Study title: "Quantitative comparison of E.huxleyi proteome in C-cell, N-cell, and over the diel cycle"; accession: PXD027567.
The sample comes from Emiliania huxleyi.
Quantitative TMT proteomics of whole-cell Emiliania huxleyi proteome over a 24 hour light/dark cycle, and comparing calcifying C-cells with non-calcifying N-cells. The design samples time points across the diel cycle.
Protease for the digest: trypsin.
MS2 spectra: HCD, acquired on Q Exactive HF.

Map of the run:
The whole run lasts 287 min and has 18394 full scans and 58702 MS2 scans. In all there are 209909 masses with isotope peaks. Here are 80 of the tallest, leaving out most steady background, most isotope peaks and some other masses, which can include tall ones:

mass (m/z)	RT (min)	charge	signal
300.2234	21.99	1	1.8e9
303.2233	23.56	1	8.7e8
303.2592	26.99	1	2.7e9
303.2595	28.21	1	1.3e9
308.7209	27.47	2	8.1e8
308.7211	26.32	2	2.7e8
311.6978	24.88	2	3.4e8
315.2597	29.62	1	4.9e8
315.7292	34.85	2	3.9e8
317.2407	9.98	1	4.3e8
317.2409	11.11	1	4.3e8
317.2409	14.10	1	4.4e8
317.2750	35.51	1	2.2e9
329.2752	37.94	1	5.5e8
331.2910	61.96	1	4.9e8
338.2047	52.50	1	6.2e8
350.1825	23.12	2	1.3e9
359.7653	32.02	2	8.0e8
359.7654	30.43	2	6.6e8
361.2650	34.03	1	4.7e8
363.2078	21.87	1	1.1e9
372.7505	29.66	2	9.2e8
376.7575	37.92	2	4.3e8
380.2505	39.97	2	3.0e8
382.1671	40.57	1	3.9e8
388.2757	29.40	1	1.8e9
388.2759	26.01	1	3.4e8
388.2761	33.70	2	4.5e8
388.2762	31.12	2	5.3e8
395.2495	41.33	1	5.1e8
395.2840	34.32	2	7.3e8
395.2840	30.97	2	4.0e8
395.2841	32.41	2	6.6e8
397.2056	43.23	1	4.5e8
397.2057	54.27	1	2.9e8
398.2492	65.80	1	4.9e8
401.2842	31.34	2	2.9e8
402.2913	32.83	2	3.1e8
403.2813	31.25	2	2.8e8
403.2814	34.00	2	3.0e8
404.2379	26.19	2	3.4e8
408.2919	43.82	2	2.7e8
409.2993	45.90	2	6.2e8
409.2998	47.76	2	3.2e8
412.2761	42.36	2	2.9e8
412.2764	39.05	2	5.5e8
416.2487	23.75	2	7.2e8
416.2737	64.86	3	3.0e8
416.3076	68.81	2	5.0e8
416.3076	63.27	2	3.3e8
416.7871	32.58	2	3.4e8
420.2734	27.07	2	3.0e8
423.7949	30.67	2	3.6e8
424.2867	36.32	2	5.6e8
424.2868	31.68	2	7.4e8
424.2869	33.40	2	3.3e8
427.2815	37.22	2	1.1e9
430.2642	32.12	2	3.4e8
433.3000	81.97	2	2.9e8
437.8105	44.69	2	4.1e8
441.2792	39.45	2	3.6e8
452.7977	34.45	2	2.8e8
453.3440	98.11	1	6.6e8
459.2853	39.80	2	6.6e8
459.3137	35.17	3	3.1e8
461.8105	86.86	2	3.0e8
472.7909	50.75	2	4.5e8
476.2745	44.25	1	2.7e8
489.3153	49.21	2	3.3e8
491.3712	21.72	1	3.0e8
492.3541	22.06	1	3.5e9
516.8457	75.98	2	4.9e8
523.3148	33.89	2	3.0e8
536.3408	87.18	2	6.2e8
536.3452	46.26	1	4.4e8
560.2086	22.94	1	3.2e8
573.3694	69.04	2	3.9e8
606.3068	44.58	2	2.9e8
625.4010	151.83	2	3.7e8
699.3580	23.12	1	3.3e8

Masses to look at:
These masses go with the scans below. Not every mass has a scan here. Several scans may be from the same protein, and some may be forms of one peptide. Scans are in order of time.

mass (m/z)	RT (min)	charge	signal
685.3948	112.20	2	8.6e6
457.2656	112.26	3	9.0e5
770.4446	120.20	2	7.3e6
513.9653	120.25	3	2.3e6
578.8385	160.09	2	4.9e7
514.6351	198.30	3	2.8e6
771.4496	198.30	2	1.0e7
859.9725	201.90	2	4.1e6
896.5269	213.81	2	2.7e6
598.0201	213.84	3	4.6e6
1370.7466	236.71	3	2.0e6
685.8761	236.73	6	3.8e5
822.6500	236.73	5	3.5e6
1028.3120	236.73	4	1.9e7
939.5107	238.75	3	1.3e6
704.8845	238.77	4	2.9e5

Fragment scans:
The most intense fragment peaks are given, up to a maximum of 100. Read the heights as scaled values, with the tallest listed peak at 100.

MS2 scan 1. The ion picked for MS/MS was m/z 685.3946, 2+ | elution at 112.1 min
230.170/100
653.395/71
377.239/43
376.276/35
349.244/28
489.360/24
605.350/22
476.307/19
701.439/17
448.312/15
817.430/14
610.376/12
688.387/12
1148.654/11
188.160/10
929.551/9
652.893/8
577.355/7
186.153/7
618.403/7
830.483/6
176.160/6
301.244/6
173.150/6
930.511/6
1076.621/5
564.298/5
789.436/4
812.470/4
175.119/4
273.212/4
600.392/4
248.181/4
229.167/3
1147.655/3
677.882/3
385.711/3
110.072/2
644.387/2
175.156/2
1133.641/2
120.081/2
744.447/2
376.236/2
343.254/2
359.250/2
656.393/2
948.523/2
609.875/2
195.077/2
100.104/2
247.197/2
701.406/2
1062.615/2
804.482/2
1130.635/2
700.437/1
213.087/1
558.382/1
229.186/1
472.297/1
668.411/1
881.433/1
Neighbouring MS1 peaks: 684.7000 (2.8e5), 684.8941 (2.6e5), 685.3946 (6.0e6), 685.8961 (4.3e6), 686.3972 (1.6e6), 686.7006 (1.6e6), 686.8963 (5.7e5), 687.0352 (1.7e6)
Proposed peptides:
* [+229.1629]-FVEM[+15.9949]EIK[+229.1629]	very strong, 99%
From: Light harvesting protein (Lhcf62, R1F987)
Matched peaks: {"120.081": "immonium F", "230.170": "intact tag", "349.244": "a1+", "359.250": "y1-NH3+", "376.276": "y1+", "377.239": "b1+", "448.312": "a2+", "476.307": "b2+", "489.360": "y2+", "577.355": "a3+", "600.392": "y3-H2O+", "605.350": "b3+", "618.403": "y3+", "653.395": "precursor-CH4SO++", "688.387": "b4-CH4SO+", "701.439": "y4-CH4SO+", "817.430": "b5-CH4SO+", "830.483": "y5-CH4SO+", "881.433": "b5+", "929.551": "y6-CH4SO+", "930.511": "b6-CH4SO+"}

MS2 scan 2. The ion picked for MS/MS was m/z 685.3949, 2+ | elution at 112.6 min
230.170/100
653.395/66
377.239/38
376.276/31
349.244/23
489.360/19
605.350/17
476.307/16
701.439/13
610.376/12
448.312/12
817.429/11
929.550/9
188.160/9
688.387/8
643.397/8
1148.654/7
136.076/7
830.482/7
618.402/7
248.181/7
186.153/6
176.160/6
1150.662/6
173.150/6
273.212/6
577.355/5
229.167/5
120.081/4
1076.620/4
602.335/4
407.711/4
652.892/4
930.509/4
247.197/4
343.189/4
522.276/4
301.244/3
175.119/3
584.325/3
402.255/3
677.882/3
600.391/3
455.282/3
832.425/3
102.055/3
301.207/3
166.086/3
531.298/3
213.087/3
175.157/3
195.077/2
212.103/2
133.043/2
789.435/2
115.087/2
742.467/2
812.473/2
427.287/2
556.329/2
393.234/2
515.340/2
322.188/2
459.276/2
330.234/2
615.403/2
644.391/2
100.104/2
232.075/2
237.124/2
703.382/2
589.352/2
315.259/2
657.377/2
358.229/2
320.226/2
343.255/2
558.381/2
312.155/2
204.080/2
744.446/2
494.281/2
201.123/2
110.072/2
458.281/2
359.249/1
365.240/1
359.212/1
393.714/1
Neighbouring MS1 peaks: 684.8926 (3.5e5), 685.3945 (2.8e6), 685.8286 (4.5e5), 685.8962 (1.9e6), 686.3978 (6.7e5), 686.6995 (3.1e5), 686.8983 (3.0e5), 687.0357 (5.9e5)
Same precursor as scan 1. Shared peaks include scan 1's b1+, b2+, b3+, y1+, y2+ and y3+.
Proposed peptides:
* [+229.1629]-FVEM[+15.9949]EIK[+229.1629]	very strong, 98%
From: Light harvesting protein (Lhcf62, R1F987)
Matched peaks: {"102.055": "immonium E", "120.081": "immonium F", "230.170": "intact tag", "349.244": "a1+", "359.249": "y1-NH3+", "376.276": "y1+", "377.239": "b1+", "448.312": "a2+", "476.307": "b2+", "489.360": "y2+", "577.355": "a3+", "600.391": "y3-H2O+", "605.350": "b3+", "618.402": "y3+", "653.395": "precursor-CH4SO++", "688.387": "b4-CH4SO+", "701.439": "y4-CH4SO+", "817.429": "b5-CH4SO+", "830.482": "y5-CH4SO+", "929.550": "y6-CH4SO+", "930.509": "b6-CH4SO+"}

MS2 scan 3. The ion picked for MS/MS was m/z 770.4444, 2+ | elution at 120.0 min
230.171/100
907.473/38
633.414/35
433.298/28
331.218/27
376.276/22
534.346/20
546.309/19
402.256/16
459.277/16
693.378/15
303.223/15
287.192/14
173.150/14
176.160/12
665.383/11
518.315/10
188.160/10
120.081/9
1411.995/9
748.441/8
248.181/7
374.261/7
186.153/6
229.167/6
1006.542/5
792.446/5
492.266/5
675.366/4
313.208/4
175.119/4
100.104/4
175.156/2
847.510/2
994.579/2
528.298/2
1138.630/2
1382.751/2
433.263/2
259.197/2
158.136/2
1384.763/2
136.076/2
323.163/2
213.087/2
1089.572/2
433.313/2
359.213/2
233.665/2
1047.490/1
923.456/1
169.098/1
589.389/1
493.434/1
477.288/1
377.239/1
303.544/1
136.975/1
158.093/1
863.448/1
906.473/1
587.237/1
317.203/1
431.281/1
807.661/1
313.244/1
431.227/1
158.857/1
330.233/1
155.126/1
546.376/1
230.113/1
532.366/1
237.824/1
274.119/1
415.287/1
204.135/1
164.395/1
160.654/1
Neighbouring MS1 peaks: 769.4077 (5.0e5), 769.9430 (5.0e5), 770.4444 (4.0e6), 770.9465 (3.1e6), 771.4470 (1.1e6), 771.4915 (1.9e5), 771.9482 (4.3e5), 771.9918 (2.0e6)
Proposed peptides:
* [+229.1629]-TAGSFVDVTGK[+229.1629]	very strong, 99%
From: Light harvesting protein (Lhcf62, R1F987)
Matched peaks: {"120.081": "immonium F", "230.171": "intact tag", "303.223": "a1+", "331.218": "b1+", "374.261": "a2+", "376.276": "y1+", "402.256": "b2+", "415.287": "y2-H2O+", "431.281": "a3+", "433.298": "y2+", "459.277": "b3+", "518.315": "a4+", "528.298": "b4-H2O+", "534.346": "y3+", "546.309": "b4+", "633.414": "y4+", "665.383": "a5+", "675.366": "b5-H2O+", "693.378": "b5+", "748.441": "y5+", "792.446": "b6+", "847.510": "y6+", "907.473": "b7+", "994.579": "y7+", "1006.542": "b8+", "1089.572": "b9-H2O+", "1138.630": "y9+"}

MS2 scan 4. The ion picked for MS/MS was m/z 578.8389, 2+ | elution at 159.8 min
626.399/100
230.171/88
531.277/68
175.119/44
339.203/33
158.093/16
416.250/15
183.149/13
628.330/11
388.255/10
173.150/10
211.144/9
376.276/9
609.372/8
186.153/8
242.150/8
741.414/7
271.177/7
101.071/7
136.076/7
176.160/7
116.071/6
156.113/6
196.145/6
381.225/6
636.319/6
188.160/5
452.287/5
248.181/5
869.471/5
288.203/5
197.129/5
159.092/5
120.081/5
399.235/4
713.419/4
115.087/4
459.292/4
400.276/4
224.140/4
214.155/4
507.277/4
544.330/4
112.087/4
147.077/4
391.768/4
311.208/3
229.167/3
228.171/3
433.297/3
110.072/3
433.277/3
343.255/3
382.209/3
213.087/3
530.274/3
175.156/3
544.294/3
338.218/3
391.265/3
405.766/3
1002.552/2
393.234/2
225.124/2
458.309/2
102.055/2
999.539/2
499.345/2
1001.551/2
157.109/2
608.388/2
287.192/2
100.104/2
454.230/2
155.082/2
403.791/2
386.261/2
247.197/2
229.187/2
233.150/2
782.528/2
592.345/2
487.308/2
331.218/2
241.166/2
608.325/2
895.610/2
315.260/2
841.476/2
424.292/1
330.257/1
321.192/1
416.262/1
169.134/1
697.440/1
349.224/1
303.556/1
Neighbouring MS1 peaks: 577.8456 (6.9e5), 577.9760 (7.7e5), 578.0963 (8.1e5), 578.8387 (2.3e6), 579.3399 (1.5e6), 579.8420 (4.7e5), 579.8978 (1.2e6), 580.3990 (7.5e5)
Proposed peptides:
* [+229.1629]-WDPLQIR	very strong, 99%
From: Light harvesting protein (Lhcf62, R1F987)
Matched peaks: {"101.071": "immonium Q", "112.087": "immonium R-NH3", "157.109": "y1-H2O+", "158.093": "y1-NH3+", "159.092": "immonium W", "175.119": "y1+", "183.149": "PL-CO internal", "211.144": "PL internal", "213.087": "DP internal", "214.155": "LQ-CO internal", "230.171": "intact tag", "242.150": "LQ internal", "271.177": "y2-NH3+", "288.203": "y2+", "339.203": "PLQ internal", "388.255": "a1+", "399.235": "y3-NH3+", "416.250": "b1+", "416.262": "y3+", "452.287": "PLQI internal", "454.230": "DPLQ internal", "531.277": "b2+", "609.372": "y5-NH3+", "626.399": "y5+", "628.330": "b3+", "713.419": "a4+", "741.414": "b4+", "841.476": "a5+", "869.471": "b5+"}

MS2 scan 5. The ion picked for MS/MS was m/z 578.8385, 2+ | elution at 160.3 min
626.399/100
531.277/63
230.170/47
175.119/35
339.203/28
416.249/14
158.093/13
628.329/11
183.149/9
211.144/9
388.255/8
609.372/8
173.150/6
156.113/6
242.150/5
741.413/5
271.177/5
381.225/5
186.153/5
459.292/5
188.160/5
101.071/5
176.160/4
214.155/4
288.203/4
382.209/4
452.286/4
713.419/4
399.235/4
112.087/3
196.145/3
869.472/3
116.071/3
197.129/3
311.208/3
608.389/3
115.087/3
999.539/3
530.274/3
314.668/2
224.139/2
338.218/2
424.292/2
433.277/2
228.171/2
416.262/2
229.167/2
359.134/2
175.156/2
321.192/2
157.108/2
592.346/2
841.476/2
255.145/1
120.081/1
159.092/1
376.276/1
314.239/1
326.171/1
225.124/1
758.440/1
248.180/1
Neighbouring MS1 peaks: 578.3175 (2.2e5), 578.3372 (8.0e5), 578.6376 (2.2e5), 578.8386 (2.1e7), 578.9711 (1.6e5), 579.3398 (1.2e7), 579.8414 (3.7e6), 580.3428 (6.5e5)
Same precursor as scan 4. The peaks in common include that scan's b2+, b3+, b4+, b5+, y1+, y2+, y3+ and y5+.
Proposed peptides:
* [+229.1629]-WDPLQIR	very strong, 99%
From: Light harvesting protein (Lhcf62, R1F987)
Matched peaks: {"101.071": "immonium Q", "112.087": "immonium R-NH3", "157.108": "y1-H2O+", "158.093": "y1-NH3+", "159.092": "immonium W", "175.119": "y1+", "183.149": "PL-CO internal", "211.144": "PL internal", "214.155": "LQ-CO internal", "230.170": "intact tag", "242.150": "LQ internal", "271.177": "y2-NH3+", "288.203": "y2+", "326.171": "DPL internal", "339.203": "PLQ internal", "388.255": "a1+", "399.235": "y3-NH3+", "416.249": "b1+", "416.262": "y3+", "452.286": "PLQI internal", "531.277": "b2+", "609.372": "y5-NH3+", "626.399": "y5+", "628.329": "b3+", "713.419": "a4+", "741.413": "b4+", "841.476": "a5+", "869.472": "b5+"}

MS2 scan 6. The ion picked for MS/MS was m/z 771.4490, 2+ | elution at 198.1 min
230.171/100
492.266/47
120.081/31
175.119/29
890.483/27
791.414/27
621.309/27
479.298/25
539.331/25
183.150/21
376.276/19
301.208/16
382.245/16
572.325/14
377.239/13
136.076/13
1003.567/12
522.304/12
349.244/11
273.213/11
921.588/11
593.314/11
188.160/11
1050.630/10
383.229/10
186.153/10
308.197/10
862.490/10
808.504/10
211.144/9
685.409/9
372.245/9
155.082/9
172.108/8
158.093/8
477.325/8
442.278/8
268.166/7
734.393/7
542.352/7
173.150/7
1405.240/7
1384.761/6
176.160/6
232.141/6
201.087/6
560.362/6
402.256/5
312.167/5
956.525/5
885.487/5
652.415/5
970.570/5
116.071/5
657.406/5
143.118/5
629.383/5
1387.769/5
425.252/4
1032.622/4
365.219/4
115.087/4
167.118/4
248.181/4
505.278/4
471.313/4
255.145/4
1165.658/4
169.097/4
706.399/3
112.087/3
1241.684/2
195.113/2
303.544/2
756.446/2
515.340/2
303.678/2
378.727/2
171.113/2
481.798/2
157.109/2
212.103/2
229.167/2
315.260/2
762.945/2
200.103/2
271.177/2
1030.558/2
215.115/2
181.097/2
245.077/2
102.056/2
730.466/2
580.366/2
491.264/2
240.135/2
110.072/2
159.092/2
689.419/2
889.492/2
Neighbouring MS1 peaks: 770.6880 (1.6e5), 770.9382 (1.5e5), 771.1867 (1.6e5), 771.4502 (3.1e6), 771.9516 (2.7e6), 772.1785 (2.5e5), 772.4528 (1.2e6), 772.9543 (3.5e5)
Proposed peptides:
* [+229.1629]-FDEIGVLPPIGR	very strong, 99%
From: Light harvesting protein (Lhcf62, R1F987)
Matched peaks: {"102.056": "immonium E", "112.087": "immonium R-NH3", "120.081": "immonium F", "143.118": "IG-CO internal", "157.109": "y1-H2O+", "158.093": "y1-NH3+", "167.118": "PP-CO internal", "171.113": "IG internal", "175.119": "y1+", "183.150": "LP-CO internal", "195.113": "PP internal", "211.144": "LP internal", "215.115": "y2-NH3+", "230.171": "intact tag", "232.141": "y2+", "245.077": "DE internal", "268.166": "PIG internal", "308.197": "LPP internal", "349.244": "a1+", "365.219": "PPIG internal", "377.239": "b1+", "425.252": "y4-NH3+", "442.278": "y4+", "492.266": "b2+", "522.304": "y5-NH3+", "539.331": "y5+", "593.314": "a3+", "621.309": "b3+", "652.415": "y6+", "706.399": "a4+", "734.393": "b4+", "791.414": "b5+", "808.504": "y8+", "862.490": "a6+", "890.483": "b6+", "921.588": "y9+", "1003.567": "b7+", "1032.622": "y10-H2O+", "1050.630": "y10+", "1165.658": "y11+"}

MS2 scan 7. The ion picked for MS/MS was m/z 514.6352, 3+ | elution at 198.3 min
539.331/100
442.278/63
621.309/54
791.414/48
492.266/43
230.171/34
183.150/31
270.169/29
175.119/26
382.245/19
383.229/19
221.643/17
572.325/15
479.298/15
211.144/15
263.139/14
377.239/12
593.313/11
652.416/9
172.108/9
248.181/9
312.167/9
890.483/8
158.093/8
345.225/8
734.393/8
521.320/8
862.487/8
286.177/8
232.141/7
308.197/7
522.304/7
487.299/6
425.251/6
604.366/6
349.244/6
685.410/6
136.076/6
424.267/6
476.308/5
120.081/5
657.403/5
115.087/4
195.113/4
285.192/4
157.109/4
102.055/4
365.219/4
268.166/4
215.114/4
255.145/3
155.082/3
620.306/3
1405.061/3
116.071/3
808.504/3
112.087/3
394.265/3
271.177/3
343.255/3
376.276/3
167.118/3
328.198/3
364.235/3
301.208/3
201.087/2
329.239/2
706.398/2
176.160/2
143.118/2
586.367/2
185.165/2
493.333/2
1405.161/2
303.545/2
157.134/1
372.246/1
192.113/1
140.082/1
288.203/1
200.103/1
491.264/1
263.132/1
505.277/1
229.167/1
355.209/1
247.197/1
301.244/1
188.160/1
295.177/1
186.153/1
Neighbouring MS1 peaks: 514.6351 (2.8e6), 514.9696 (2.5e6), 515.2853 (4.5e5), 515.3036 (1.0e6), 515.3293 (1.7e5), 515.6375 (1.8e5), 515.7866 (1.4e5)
Same neutral mass as scan 6, at another charge and at about the same time. The peaks in common include scan 6's b5+, b6+, y1+, y2+, y4+, y5+, y6+ and y8+.
Proposed peptides:
* [+229.1629]-FDEIGVLPPIGR	very strong, 99%
From: Light harvesting protein (Lhcf62, R1F987)
Matched peaks: {"102.055": "immonium E", "112.087": "immonium R-NH3", "120.081": "immonium F", "157.109": "y1-H2O+", "158.093": "y1-NH3+", "167.118": "PP-CO internal", "175.119": "y1+", "183.150": "LP-CO internal", "195.113": "PP internal", "211.144": "LP internal", "215.114": "y2-NH3+", "221.643": "y4++", "230.171": "intact tag", "232.141": "y2+", "268.166": "PIG internal", "270.169": "y5++", "308.197": "LPP internal", "328.198": "y3-NH3+", "345.225": "y3+", "349.244": "a1+", "365.219": "PPIG internal", "377.239": "b1+", "424.267": "y4-H2O+", "425.251": "y4-NH3+", "442.278": "y4+", "492.266": "b2+", "522.304": "y5-NH3+", "539.331": "y5+", "593.313": "a3+", "621.309": "b3+", "652.416": "y6+", "706.398": "a4+", "734.393": "b4+", "791.414": "b5+", "808.504": "y8+", "862.487": "a6+", "890.483": "b6+"}

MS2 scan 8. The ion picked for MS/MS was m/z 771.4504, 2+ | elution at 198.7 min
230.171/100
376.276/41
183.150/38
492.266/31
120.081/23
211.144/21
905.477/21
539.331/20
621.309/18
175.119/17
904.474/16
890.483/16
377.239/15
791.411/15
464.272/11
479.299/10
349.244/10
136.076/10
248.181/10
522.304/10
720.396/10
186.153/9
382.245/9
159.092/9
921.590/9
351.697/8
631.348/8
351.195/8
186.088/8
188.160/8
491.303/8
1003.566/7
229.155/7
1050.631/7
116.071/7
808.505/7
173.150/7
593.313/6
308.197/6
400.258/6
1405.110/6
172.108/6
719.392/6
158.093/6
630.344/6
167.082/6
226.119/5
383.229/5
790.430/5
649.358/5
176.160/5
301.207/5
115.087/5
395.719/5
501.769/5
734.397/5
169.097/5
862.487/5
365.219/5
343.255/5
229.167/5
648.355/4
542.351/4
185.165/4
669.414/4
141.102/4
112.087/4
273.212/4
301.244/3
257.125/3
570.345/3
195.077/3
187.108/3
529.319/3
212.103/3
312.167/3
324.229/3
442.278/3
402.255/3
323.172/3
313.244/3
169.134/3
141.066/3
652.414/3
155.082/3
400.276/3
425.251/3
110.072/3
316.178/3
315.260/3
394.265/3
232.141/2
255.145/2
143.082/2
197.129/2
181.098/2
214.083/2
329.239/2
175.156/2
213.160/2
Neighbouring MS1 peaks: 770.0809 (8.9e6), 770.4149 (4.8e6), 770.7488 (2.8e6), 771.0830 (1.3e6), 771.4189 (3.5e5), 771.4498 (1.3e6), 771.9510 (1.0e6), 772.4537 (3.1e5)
Same neutral mass as scan 7, at another charge and at about the same time. Shared peaks include scan 7's b5+, b6+, y1+, y2+, y4+, y5+, y6+ and y8+.
Proposed peptides:
* [+229.1629]-FDEIGVLPPIGR	very strong, 99%
From: Light harvesting protein (Lhcf62, R1F987)
Matched peaks: {"112.087": "immonium R-NH3", "120.081": "immonium F", "158.093": "y1-NH3+", "175.119": "y1+", "230.171": "intact tag", "232.141": "y2+", "308.197": "LPP internal", "349.244": "a1+", "365.219": "PPIG internal", "377.239": "b1+", "425.251": "y4-NH3+", "442.278": "y4+", "464.272": "a2+", "492.266": "b2+", "522.304": "y5-NH3+", "539.331": "y5+", "593.313": "a3+", "621.309": "b3+", "652.414": "y6+", "734.397": "b4+", "791.411": "b5+", "808.505": "y8+", "862.487": "a6+", "890.483": "b6+", "921.590": "y9+", "1003.566": "b7+", "1050.631": "y10+"}

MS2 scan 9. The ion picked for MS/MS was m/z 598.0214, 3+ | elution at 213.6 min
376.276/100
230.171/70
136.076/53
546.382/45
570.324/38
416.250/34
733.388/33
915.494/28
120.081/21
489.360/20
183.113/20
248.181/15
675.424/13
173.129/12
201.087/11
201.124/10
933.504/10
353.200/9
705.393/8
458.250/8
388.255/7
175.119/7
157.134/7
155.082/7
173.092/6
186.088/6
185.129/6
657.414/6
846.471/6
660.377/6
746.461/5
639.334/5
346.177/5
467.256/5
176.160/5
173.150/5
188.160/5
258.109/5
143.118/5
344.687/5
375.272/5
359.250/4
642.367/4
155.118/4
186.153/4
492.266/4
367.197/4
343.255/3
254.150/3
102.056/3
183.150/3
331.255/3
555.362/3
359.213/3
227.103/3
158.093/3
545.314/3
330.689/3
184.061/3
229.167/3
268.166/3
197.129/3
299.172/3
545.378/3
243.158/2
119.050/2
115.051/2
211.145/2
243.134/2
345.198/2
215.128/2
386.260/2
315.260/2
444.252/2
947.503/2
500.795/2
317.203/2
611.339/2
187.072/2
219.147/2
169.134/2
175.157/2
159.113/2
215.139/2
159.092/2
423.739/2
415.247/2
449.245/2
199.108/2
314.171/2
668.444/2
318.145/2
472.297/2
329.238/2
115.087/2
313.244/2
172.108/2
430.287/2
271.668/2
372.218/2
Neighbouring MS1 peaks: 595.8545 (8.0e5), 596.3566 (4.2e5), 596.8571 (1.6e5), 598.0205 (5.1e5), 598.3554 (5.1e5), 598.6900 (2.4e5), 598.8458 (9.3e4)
Proposed peptides:
* [+229.1629]-WPGYLSLAEGIK[+229.1629]	very strong, 99%
From: Light harvesting protein (Lhcf62, R1F987)
Matched peaks: {"102.056": "immonium E", "136.076": "immonium Y", "155.082": "PG internal", "157.134": "LA-CO internal", "159.092": "immonium W", "173.092": "AE-CO internal", "173.129": "LS-CO internal", "183.113": "LS-H2O internal", "185.129": "LA internal", "187.072": "EG internal", "201.087": "AE internal", "201.124": "LS internal", "230.171": "intact tag", "258.109": "AEG internal", "314.171": "LAE internal", "318.145": "PGY internal", "359.250": "y1-NH3+", "376.276": "y1+", "388.255": "a1+", "416.250": "b1+", "489.360": "y2+", "546.382": "y3+", "570.324": "b3+", "657.414": "y4-H2O+", "675.424": "y4+", "705.393": "a4+", "733.388": "b4+", "746.461": "y5+", "846.471": "b5+", "915.494": "b6-H2O+", "933.504": "b6+"}

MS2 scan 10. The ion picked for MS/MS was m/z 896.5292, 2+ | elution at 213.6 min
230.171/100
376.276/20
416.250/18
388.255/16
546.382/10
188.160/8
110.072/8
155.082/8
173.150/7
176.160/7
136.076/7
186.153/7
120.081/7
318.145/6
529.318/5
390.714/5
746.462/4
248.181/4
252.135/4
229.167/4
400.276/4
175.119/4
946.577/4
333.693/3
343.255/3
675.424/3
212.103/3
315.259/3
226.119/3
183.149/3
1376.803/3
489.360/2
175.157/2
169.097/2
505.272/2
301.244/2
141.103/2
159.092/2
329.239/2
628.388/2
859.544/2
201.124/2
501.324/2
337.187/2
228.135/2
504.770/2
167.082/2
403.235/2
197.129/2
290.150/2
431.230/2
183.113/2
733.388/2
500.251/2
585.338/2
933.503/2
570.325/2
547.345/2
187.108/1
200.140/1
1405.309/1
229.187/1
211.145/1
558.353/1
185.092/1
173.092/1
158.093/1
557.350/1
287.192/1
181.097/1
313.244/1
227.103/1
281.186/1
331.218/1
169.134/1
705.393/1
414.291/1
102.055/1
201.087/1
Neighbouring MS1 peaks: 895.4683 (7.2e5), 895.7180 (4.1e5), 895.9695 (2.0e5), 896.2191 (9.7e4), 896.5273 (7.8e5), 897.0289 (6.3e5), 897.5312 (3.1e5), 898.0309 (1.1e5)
The same neutral mass as scan 9, in a different charge state and at about the same time. Recurring here: that scan's b3+, b4+, b6+, y1+, y2+, y3+, y4+ and y5+.
Proposed peptides:
* [+229.1629]-WPGYLSLAEGIK[+229.1629]	very strong, 99%
From: Light harvesting protein (Lhcf62, R1F987)
Matched peaks: {"102.055": "immonium E", "136.076": "immonium Y", "159.092": "immonium W", "230.171": "intact tag", "318.145": "PGY internal", "376.276": "y1+", "388.255": "a1+", "416.250": "b1+", "431.230": "PGYL internal", "489.360": "y2+", "546.382": "y3+", "570.325": "b3+", "675.424": "y4+", "705.393": "a4+", "733.388": "b4+", "746.462": "y5+", "859.544": "y6+", "933.503": "b6+", "946.577": "y7+", "1376.803": "y11+"}

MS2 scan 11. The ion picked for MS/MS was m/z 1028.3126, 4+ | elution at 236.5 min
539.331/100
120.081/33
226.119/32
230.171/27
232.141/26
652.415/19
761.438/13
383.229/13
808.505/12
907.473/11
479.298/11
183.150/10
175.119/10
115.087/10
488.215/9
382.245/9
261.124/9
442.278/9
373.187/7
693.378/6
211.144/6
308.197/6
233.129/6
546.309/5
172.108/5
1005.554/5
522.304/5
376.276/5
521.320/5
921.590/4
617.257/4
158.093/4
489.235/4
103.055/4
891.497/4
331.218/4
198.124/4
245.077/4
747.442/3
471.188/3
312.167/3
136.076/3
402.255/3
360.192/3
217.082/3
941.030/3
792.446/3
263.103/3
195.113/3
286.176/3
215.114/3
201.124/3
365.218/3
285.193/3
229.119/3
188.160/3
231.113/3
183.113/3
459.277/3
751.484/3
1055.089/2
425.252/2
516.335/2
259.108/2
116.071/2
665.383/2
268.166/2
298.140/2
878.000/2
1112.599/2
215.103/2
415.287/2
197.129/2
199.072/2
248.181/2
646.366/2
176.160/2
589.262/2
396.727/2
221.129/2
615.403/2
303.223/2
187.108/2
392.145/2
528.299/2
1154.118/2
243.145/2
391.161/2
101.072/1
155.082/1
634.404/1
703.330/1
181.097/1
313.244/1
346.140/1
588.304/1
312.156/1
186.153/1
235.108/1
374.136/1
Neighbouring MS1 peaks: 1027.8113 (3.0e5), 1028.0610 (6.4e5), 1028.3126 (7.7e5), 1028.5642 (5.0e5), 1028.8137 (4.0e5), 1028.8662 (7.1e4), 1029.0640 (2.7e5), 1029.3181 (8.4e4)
Proposed peptides:
* [+229.1629]-TAGSFVDVTGK[+229.1629]PYVEVDTFVPQFDEIGVLPPIGR isolated at M+2	very strong, 99%
From: Light harvesting protein (Lhcf62, R1F987)
Matched peaks: {"101.072": "immonium Q", "120.081": "immonium F", "136.076": "immonium Y", "158.093": "y1-NH3+", "175.119": "y1+", "183.113": "VT-H2O internal", "183.150": "LP-CO internal", "187.108": "VD-CO internal", "195.113": "PP internal", "197.129": "VP internal", "198.124": "PQ-CO internal", "199.072": "DT-H2O internal", "201.124": "VT internal", "211.144": "LP internal", "215.103": "VD internal", "215.114": "y2-NH3+", "217.082": "DT internal", "226.119": "PQ internal", "229.119": "VE internal", "230.171": "intact tag", "232.141": "y2+", "233.129": "PY-CO internal", "235.108": "SF internal", "245.077": "DE internal", "261.124": "PY internal", "263.103": "FD internal", "268.166": "PIG internal", "303.223": "a1+", "308.197": "LPP internal", "331.218": "b1+", "360.192": "PYV internal", "365.218": "PPIG internal", "373.187": "PQF internal", "374.136": "FDE-H2O internal", "391.161": "QFD internal", "392.145": "FDE internal", "402.255": "b2+", "415.287": "GK[+229.1629] internal", "425.252": "y4-NH3+", "442.278": "y4+", "459.277": "b3+", "488.215": "PQFD internal", "489.235": "PYVE internal", "516.335": "TGK[+229.1629] internal", "522.304": "y5-NH3+", "528.299": "b4-H2O+", "539.331": "y5+", "546.309": "b4+", "588.304": "PYVEV internal", "615.403": "VTGK[+229.1629] internal", "617.257": "PQFDE internal", "652.415": "y6+", "665.383": "a5+", "693.378": "b5+", "703.330": "PYVEVD internal", "751.484": "y7+", "761.438": "b11++", "792.446": "b6+", "808.505": "y8+", "891.497": "b13++", "907.473": "b7+", "921.590": "y9+", "941.030": "b14++", "1005.554": "b15++", "1055.089": "b16++", "1112.599": "b17++", "1154.118": "b18-H2O++"}

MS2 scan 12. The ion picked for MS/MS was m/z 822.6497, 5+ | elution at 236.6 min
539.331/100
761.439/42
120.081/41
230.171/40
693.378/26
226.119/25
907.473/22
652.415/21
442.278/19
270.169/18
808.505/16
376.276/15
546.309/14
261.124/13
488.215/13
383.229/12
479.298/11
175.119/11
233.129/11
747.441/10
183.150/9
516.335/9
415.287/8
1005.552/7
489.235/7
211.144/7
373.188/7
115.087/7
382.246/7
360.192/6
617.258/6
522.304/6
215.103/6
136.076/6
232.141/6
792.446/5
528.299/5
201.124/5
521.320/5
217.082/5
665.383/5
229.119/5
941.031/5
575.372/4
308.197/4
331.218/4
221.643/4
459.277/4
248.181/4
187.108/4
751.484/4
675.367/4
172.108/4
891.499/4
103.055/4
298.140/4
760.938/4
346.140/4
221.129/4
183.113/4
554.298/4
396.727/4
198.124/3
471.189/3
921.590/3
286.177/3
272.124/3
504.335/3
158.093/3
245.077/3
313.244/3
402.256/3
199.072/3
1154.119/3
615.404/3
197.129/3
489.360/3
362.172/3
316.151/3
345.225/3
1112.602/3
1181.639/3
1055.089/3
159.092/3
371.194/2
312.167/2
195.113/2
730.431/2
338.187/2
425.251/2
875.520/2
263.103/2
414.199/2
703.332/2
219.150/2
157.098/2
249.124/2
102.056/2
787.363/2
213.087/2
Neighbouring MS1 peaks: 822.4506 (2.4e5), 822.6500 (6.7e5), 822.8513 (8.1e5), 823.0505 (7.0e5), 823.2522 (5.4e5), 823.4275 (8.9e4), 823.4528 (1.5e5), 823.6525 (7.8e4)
Proposed peptides:
* [+229.1629]-TAGSFVDVTGK[+229.1629]PYVEVDTFVPQFDEIGVLPPIGR isolated at M+1	very strong, 99%
From: Light harvesting protein (Lhcf62, R1F987)
Matched peaks: {"102.056": "immonium E", "120.081": "immonium F", "136.076": "immonium Y", "157.098": "GV internal", "158.093": "y1-NH3+", "175.119": "y1+", "183.113": "VT-H2O internal", "183.150": "LP-CO internal", "187.108": "VD-CO internal", "195.113": "PP internal", "197.129": "VP internal", "198.124": "PQ-CO internal", "199.072": "DT-H2O internal", "201.124": "VT internal", "211.144": "LP internal", "215.103": "VD internal", "217.082": "DT internal", "221.129": "TF-CO internal", "221.643": "y4++", "226.119": "PQ internal", "229.119": "VE internal", "230.171": "intact tag", "232.141": "y2+", "233.129": "PY-CO internal", "245.077": "DE internal", "249.124": "TF internal", "261.124": "PY internal", "263.103": "FD internal", "270.169": "y5++", "298.140": "DVT-H2O internal", "308.197": "LPP internal", "316.151": "DVT internal", "331.218": "b1+", "345.225": "y3+", "360.192": "PYV internal", "362.172": "FVD internal", "373.188": "PQF internal", "402.256": "b2+", "415.287": "GK[+229.1629] internal", "425.251": "y4-NH3+", "442.278": "y4+", "459.277": "b3+", "488.215": "PQFD internal", "489.235": "PYVE internal", "516.335": "TGK[+229.1629] internal", "522.304": "y5-NH3+", "528.299": "b4-H2O+", "539.331": "y5+", "546.309": "b4+", "615.404": "VTGK[+229.1629] internal", "617.258": "PQFDE internal", "652.415": "y6+", "665.383": "a5+", "675.367": "b5-H2O+", "693.378": "b5+", "703.332": "PYVEVD internal", "751.484": "y7+", "761.439": "b11++", "792.446": "b6+", "808.505": "y8+", "891.499": "b13++", "907.473": "b7+", "921.590": "y9+", "941.031": "b14++", "1005.552": "b15++", "1055.089": "b16++", "1112.602": "b17++", "1154.119": "b18-H2O++"}

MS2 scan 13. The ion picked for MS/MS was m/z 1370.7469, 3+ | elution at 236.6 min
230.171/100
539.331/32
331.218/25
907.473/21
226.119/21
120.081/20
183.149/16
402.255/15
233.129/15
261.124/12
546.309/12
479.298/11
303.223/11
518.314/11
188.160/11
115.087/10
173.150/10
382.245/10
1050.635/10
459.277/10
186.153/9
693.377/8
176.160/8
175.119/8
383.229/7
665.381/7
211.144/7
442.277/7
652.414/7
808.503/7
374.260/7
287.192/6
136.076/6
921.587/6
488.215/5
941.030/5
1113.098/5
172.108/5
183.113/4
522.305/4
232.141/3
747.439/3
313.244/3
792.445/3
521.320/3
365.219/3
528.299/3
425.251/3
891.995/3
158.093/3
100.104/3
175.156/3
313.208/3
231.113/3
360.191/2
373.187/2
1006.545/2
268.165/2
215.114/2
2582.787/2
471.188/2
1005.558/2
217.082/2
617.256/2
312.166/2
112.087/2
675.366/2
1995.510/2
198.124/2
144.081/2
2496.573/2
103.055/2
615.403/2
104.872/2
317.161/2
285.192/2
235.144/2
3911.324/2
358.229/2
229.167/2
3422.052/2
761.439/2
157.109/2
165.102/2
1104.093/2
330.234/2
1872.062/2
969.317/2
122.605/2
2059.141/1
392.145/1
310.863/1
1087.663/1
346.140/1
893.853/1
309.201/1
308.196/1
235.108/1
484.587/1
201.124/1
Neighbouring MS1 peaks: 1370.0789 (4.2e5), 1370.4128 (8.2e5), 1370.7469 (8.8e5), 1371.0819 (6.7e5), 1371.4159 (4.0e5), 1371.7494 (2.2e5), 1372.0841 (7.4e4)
Proposed peptides:
* [+229.1629]-TAGSFVDVTGK[+229.1629]PYVEVDTFVPQFDEIGVLPPIGR isolated at M+2	very strong, 99%
From: Light harvesting protein (Lhcf62, R1F987)
Matched peaks: {"112.087": "immonium R-NH3", "120.081": "immonium F", "136.076": "immonium Y", "157.109": "y1-H2O+", "158.093": "y1-NH3+", "175.119": "y1+", "215.114": "y2-NH3+", "230.171": "intact tag", "232.141": "y2+", "268.165": "PIG internal", "303.223": "a1+", "308.196": "LPP internal", "331.218": "b1+", "360.191": "PYV internal", "365.219": "PPIG internal", "373.187": "PQF internal", "374.260": "a2+", "392.145": "FDE internal", "402.255": "b2+", "425.251": "y4-NH3+", "442.277": "y4+", "459.277": "b3+", "488.215": "PQFD internal", "518.314": "a4+", "522.305": "y5-NH3+", "528.299": "b4-H2O+", "539.331": "y5+", "546.309": "b4+", "615.403": "VTGK[+229.1629] internal", "617.256": "PQFDE internal", "652.414": "y6+", "665.381": "a5+", "675.366": "b5-H2O+", "693.377": "b5+", "761.439": "b11++", "792.445": "b6+", "808.503": "y8+", "907.473": "b7+", "921.587": "y9+", "941.030": "b14++", "1005.558": "b15++", "1006.545": "b8+", "1050.635": "y10+", "1104.093": "b17-NH3++"}

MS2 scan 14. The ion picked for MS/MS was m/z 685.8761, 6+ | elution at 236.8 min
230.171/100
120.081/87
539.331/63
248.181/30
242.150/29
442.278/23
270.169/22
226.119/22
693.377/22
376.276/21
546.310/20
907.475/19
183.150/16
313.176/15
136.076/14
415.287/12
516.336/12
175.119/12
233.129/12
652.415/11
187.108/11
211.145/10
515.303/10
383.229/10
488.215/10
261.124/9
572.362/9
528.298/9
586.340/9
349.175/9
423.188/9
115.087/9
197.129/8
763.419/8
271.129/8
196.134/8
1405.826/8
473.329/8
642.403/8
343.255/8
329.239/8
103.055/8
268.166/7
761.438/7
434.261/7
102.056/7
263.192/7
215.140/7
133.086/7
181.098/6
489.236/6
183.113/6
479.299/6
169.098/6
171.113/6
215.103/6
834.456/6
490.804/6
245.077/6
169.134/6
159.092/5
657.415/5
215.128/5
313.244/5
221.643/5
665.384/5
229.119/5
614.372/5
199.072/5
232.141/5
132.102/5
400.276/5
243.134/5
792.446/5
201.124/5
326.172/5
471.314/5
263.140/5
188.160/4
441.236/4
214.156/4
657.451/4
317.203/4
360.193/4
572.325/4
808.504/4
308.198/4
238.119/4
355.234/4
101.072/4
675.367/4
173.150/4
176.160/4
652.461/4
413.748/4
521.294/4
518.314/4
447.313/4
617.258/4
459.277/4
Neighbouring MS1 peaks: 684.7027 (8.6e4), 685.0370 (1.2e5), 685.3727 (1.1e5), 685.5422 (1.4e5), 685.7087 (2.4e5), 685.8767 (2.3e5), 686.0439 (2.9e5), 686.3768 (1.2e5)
Proposed peptides:
* [+229.1629]-TAGSFVDVTGK[+229.1629]PYVEVDTFVPQFDEIGVLPPIGR isolated at M+2	strong, 90%
From: Light harvesting protein (Lhcf62, R1F987)
Matched peaks: {"101.072": "immonium Q", "102.056": "immonium E", "120.081": "immonium F", "136.076": "immonium Y", "175.119": "y1+", "221.643": "y4++", "230.171": "intact tag", "232.141": "y2+", "268.166": "PIG internal", "270.169": "y5++", "308.198": "LPP internal", "360.193": "PYV internal", "442.278": "y4+", "459.277": "b3+", "488.215": "PQFD internal", "489.236": "PYVE internal", "516.336": "TGK[+229.1629] internal", "518.314": "a4+", "528.298": "b4-H2O+", "539.331": "y5+", "546.310": "b4+", "617.258": "PQFDE internal", "652.415": "y6+", "665.384": "a5+", "675.367": "b5-H2O+", "693.377": "b5+", "761.438": "b11++", "792.446": "b6+", "808.504": "y8+", "907.475": "b7+"}

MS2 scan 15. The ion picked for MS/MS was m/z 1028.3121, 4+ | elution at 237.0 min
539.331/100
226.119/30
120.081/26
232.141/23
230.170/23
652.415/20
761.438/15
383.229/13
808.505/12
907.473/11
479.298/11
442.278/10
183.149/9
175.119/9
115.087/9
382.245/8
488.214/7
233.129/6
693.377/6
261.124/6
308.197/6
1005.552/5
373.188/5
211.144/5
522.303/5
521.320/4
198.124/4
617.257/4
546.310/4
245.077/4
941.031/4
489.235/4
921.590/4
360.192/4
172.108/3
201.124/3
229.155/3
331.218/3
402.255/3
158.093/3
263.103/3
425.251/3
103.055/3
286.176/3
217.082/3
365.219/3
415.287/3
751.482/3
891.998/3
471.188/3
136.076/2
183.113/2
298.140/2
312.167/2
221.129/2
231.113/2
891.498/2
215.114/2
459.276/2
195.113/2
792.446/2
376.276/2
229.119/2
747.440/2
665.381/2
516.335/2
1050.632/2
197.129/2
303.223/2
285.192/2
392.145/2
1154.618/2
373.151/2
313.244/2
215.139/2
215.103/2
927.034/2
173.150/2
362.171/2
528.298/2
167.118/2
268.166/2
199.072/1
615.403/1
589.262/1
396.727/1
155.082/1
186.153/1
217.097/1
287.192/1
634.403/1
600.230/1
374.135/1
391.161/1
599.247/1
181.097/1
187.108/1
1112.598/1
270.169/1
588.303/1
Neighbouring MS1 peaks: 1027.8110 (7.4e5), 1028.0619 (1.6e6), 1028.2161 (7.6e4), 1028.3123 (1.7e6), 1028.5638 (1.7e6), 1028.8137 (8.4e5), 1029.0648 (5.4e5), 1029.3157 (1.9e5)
Proposed peptides:
* [+229.1629]-TAGSFVDVTGK[+229.1629]PYVEVDTFVPQFDEIGVLPPIGR isolated at M+2	very strong, 99%
From: Light harvesting protein (Lhcf62, R1F987)
Matched peaks: {"120.081": "immonium F", "136.076": "immonium Y", "158.093": "y1-NH3+", "167.118": "PP-CO internal", "175.119": "y1+", "183.113": "VT-H2O internal", "183.149": "LP-CO internal", "187.108": "VD-CO internal", "195.113": "PP internal", "197.129": "VP internal", "198.124": "PQ-CO internal", "199.072": "DT-H2O internal", "201.124": "VT internal", "211.144": "LP internal", "215.103": "VD internal", "215.114": "y2-NH3+", "217.082": "DT internal", "226.119": "PQ internal", "229.119": "VE internal", "230.170": "intact tag", "232.141": "y2+", "233.129": "PY-CO internal", "245.077": "DE internal", "261.124": "PY internal", "263.103": "FD internal", "268.166": "PIG internal", "270.169": "y5++", "303.223": "a1+", "308.197": "LPP internal", "331.218": "b1+", "360.192": "PYV internal", "362.171": "FVD internal", "365.219": "PPIG internal", "373.188": "PQF internal", "374.135": "FDE-H2O internal", "391.161": "QFD internal", "392.145": "FDE internal", "402.255": "b2+", "415.287": "GK[+229.1629] internal", "425.251": "y4-NH3+", "442.278": "y4+", "459.276": "b3+", "488.214": "PQFD internal", "489.235": "PYVE internal", "516.335": "TGK[+229.1629] internal", "522.303": "y5-NH3+", "528.298": "b4-H2O+", "539.331": "y5+", "546.310": "b4+", "588.303": "PYVEV internal", "615.403": "VTGK[+229.1629] internal", "617.257": "PQFDE internal", "652.415": "y6+", "665.381": "a5+", "693.377": "b5+", "751.482": "y7+", "761.438": "b11++", "792.446": "b6+", "808.505": "y8+", "891.498": "b13++", "891.998": "b13++ isotope", "907.473": "b7+", "921.590": "y9+", "941.031": "b14++", "1005.552": "b15++", "1050.632": "y10+", "1112.598": "b17++", "1154.618": "b18-NH3++"}

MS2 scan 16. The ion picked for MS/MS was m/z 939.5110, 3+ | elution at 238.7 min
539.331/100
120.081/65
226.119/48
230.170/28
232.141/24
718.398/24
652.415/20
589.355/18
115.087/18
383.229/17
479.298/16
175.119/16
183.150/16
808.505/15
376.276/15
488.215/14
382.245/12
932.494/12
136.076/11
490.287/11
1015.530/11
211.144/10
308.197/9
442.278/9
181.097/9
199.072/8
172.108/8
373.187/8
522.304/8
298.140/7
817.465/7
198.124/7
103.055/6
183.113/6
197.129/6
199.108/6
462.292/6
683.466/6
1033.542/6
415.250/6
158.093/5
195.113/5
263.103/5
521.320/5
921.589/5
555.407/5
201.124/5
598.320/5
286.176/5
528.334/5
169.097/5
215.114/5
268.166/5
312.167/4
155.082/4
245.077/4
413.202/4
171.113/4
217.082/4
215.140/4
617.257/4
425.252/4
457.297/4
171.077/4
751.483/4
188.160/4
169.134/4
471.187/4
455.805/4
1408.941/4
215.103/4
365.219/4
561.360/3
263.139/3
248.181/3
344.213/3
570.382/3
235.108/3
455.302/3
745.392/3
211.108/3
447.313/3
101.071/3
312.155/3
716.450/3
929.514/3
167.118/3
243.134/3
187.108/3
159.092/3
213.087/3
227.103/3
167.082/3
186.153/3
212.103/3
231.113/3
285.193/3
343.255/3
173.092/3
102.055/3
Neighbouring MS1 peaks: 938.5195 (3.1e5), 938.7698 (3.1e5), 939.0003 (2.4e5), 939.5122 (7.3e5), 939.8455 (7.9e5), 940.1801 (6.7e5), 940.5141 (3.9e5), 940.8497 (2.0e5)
Compared with scan 8, the neutral mass is about 1274.62 Da heavier. The peaks in common include that scan's y1+, y2+, y4+, y5+, y6+, y8+ and y9+.
Proposed peptides:
* [+229.1629]-PYVEVDTFVPQFDEIGVLPPIGR	very strong, 99%
From: Light harvesting protein (Lhcf62, R1F987)
Matched peaks: {"101.071": "immonium Q", "102.055": "immonium E", "120.081": "immonium F", "136.076": "immonium Y", "158.093": "y1-NH3+", "167.118": "PP-CO internal", "169.134": "VP-CO internal", "171.113": "IG internal", "175.119": "y1+", "183.150": "LP-CO internal", "187.108": "VD-CO internal", "195.113": "PP internal", "197.129": "VP internal", "198.124": "PQ-CO internal", "199.072": "DT-H2O internal", "211.144": "LP internal", "215.103": "VD internal", "215.114": "y2-NH3+", "215.140": "EI-CO internal", "217.082": "DT internal", "226.119": "PQ internal", "230.170": "intact tag", "232.141": "y2+", "235.108": "FD-CO internal", "243.134": "EI internal", "245.077": "DE internal", "263.103": "FD internal", "263.139": "YV internal", "268.166": "PIG internal", "308.197": "LPP internal", "365.219": "PPIG internal", "373.187": "PQF internal", "425.252": "y4-NH3+", "442.278": "y4+", "462.292": "a2+", "488.215": "PQFD internal", "490.287": "b2+", "522.304": "y5-NH3+", "539.331": "y5+", "561.360": "a3+", "589.355": "b3+", "617.257": "PQFDE internal", "652.415": "y6+", "718.398": "b4+", "751.483": "y7+", "808.505": "y8+", "817.465": "b5+", "921.589": "y9+", "932.494": "b6+", "1015.530": "b7-H2O+", "1033.542": "b7+"}

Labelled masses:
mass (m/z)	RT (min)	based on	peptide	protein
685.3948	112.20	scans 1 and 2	[+229.1629]-FVEM[+15.9949]EIK[+229.1629]	Lhcf62
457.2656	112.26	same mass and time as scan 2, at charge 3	[+229.1629]-FVEM[+15.9949]EIK[+229.1629]	Lhcf62
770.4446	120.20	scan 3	[+229.1629]-TAGSFVDVTGK[+229.1629]	Lhcf62
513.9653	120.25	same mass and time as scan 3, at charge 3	[+229.1629]-TAGSFVDVTGK[+229.1629]	Lhcf62
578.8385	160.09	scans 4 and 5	[+229.1629]-WDPLQIR	Lhcf62
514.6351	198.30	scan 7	[+229.1629]-FDEIGVLPPIGR	Lhcf62
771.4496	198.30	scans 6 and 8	[+229.1629]-FDEIGVLPPIGR	Lhcf62
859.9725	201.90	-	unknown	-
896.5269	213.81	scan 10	[+229.1629]-WPGYLSLAEGIK[+229.1629]	Lhcf62
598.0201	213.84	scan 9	[+229.1629]-WPGYLSLAEGIK[+229.1629]	Lhcf62
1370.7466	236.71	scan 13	[+229.1629]-TAGSFVDVTGK[+229.1629]PYVEVDTFVPQFDEIGVLPPIGR isolated at M+2	Lhcf62
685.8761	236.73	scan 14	[+229.1629]-TAGSFVDVTGK[+229.1629]PYVEVDTFVPQFDEIGVLPPIGR isolated at M+2	Lhcf62
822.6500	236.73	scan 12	[+229.1629]-TAGSFVDVTGK[+229.1629]PYVEVDTFVPQFDEIGVLPPIGR isolated at M+1	Lhcf62
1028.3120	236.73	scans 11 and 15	[+229.1629]-TAGSFVDVTGK[+229.1629]PYVEVDTFVPQFDEIGVLPPIGR isolated at M+2	Lhcf62
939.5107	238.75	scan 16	[+229.1629]-PYVEVDTFVPQFDEIGVLPPIGR	Lhcf62
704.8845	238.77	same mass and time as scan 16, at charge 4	[+229.1629]-PYVEVDTFVPQFDEIGVLPPIGR	Lhcf62

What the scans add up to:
- Scans 1, 2, 3, 4, 5, 6, 7, 8, 9, 10, 11, 12, 13, 14, 15 and 16: 7 peptides of Light harvesting protein (Lhcf62, R1F987). These scans cover residues 69-109, 119-125 and 146-157 of its 277 residues.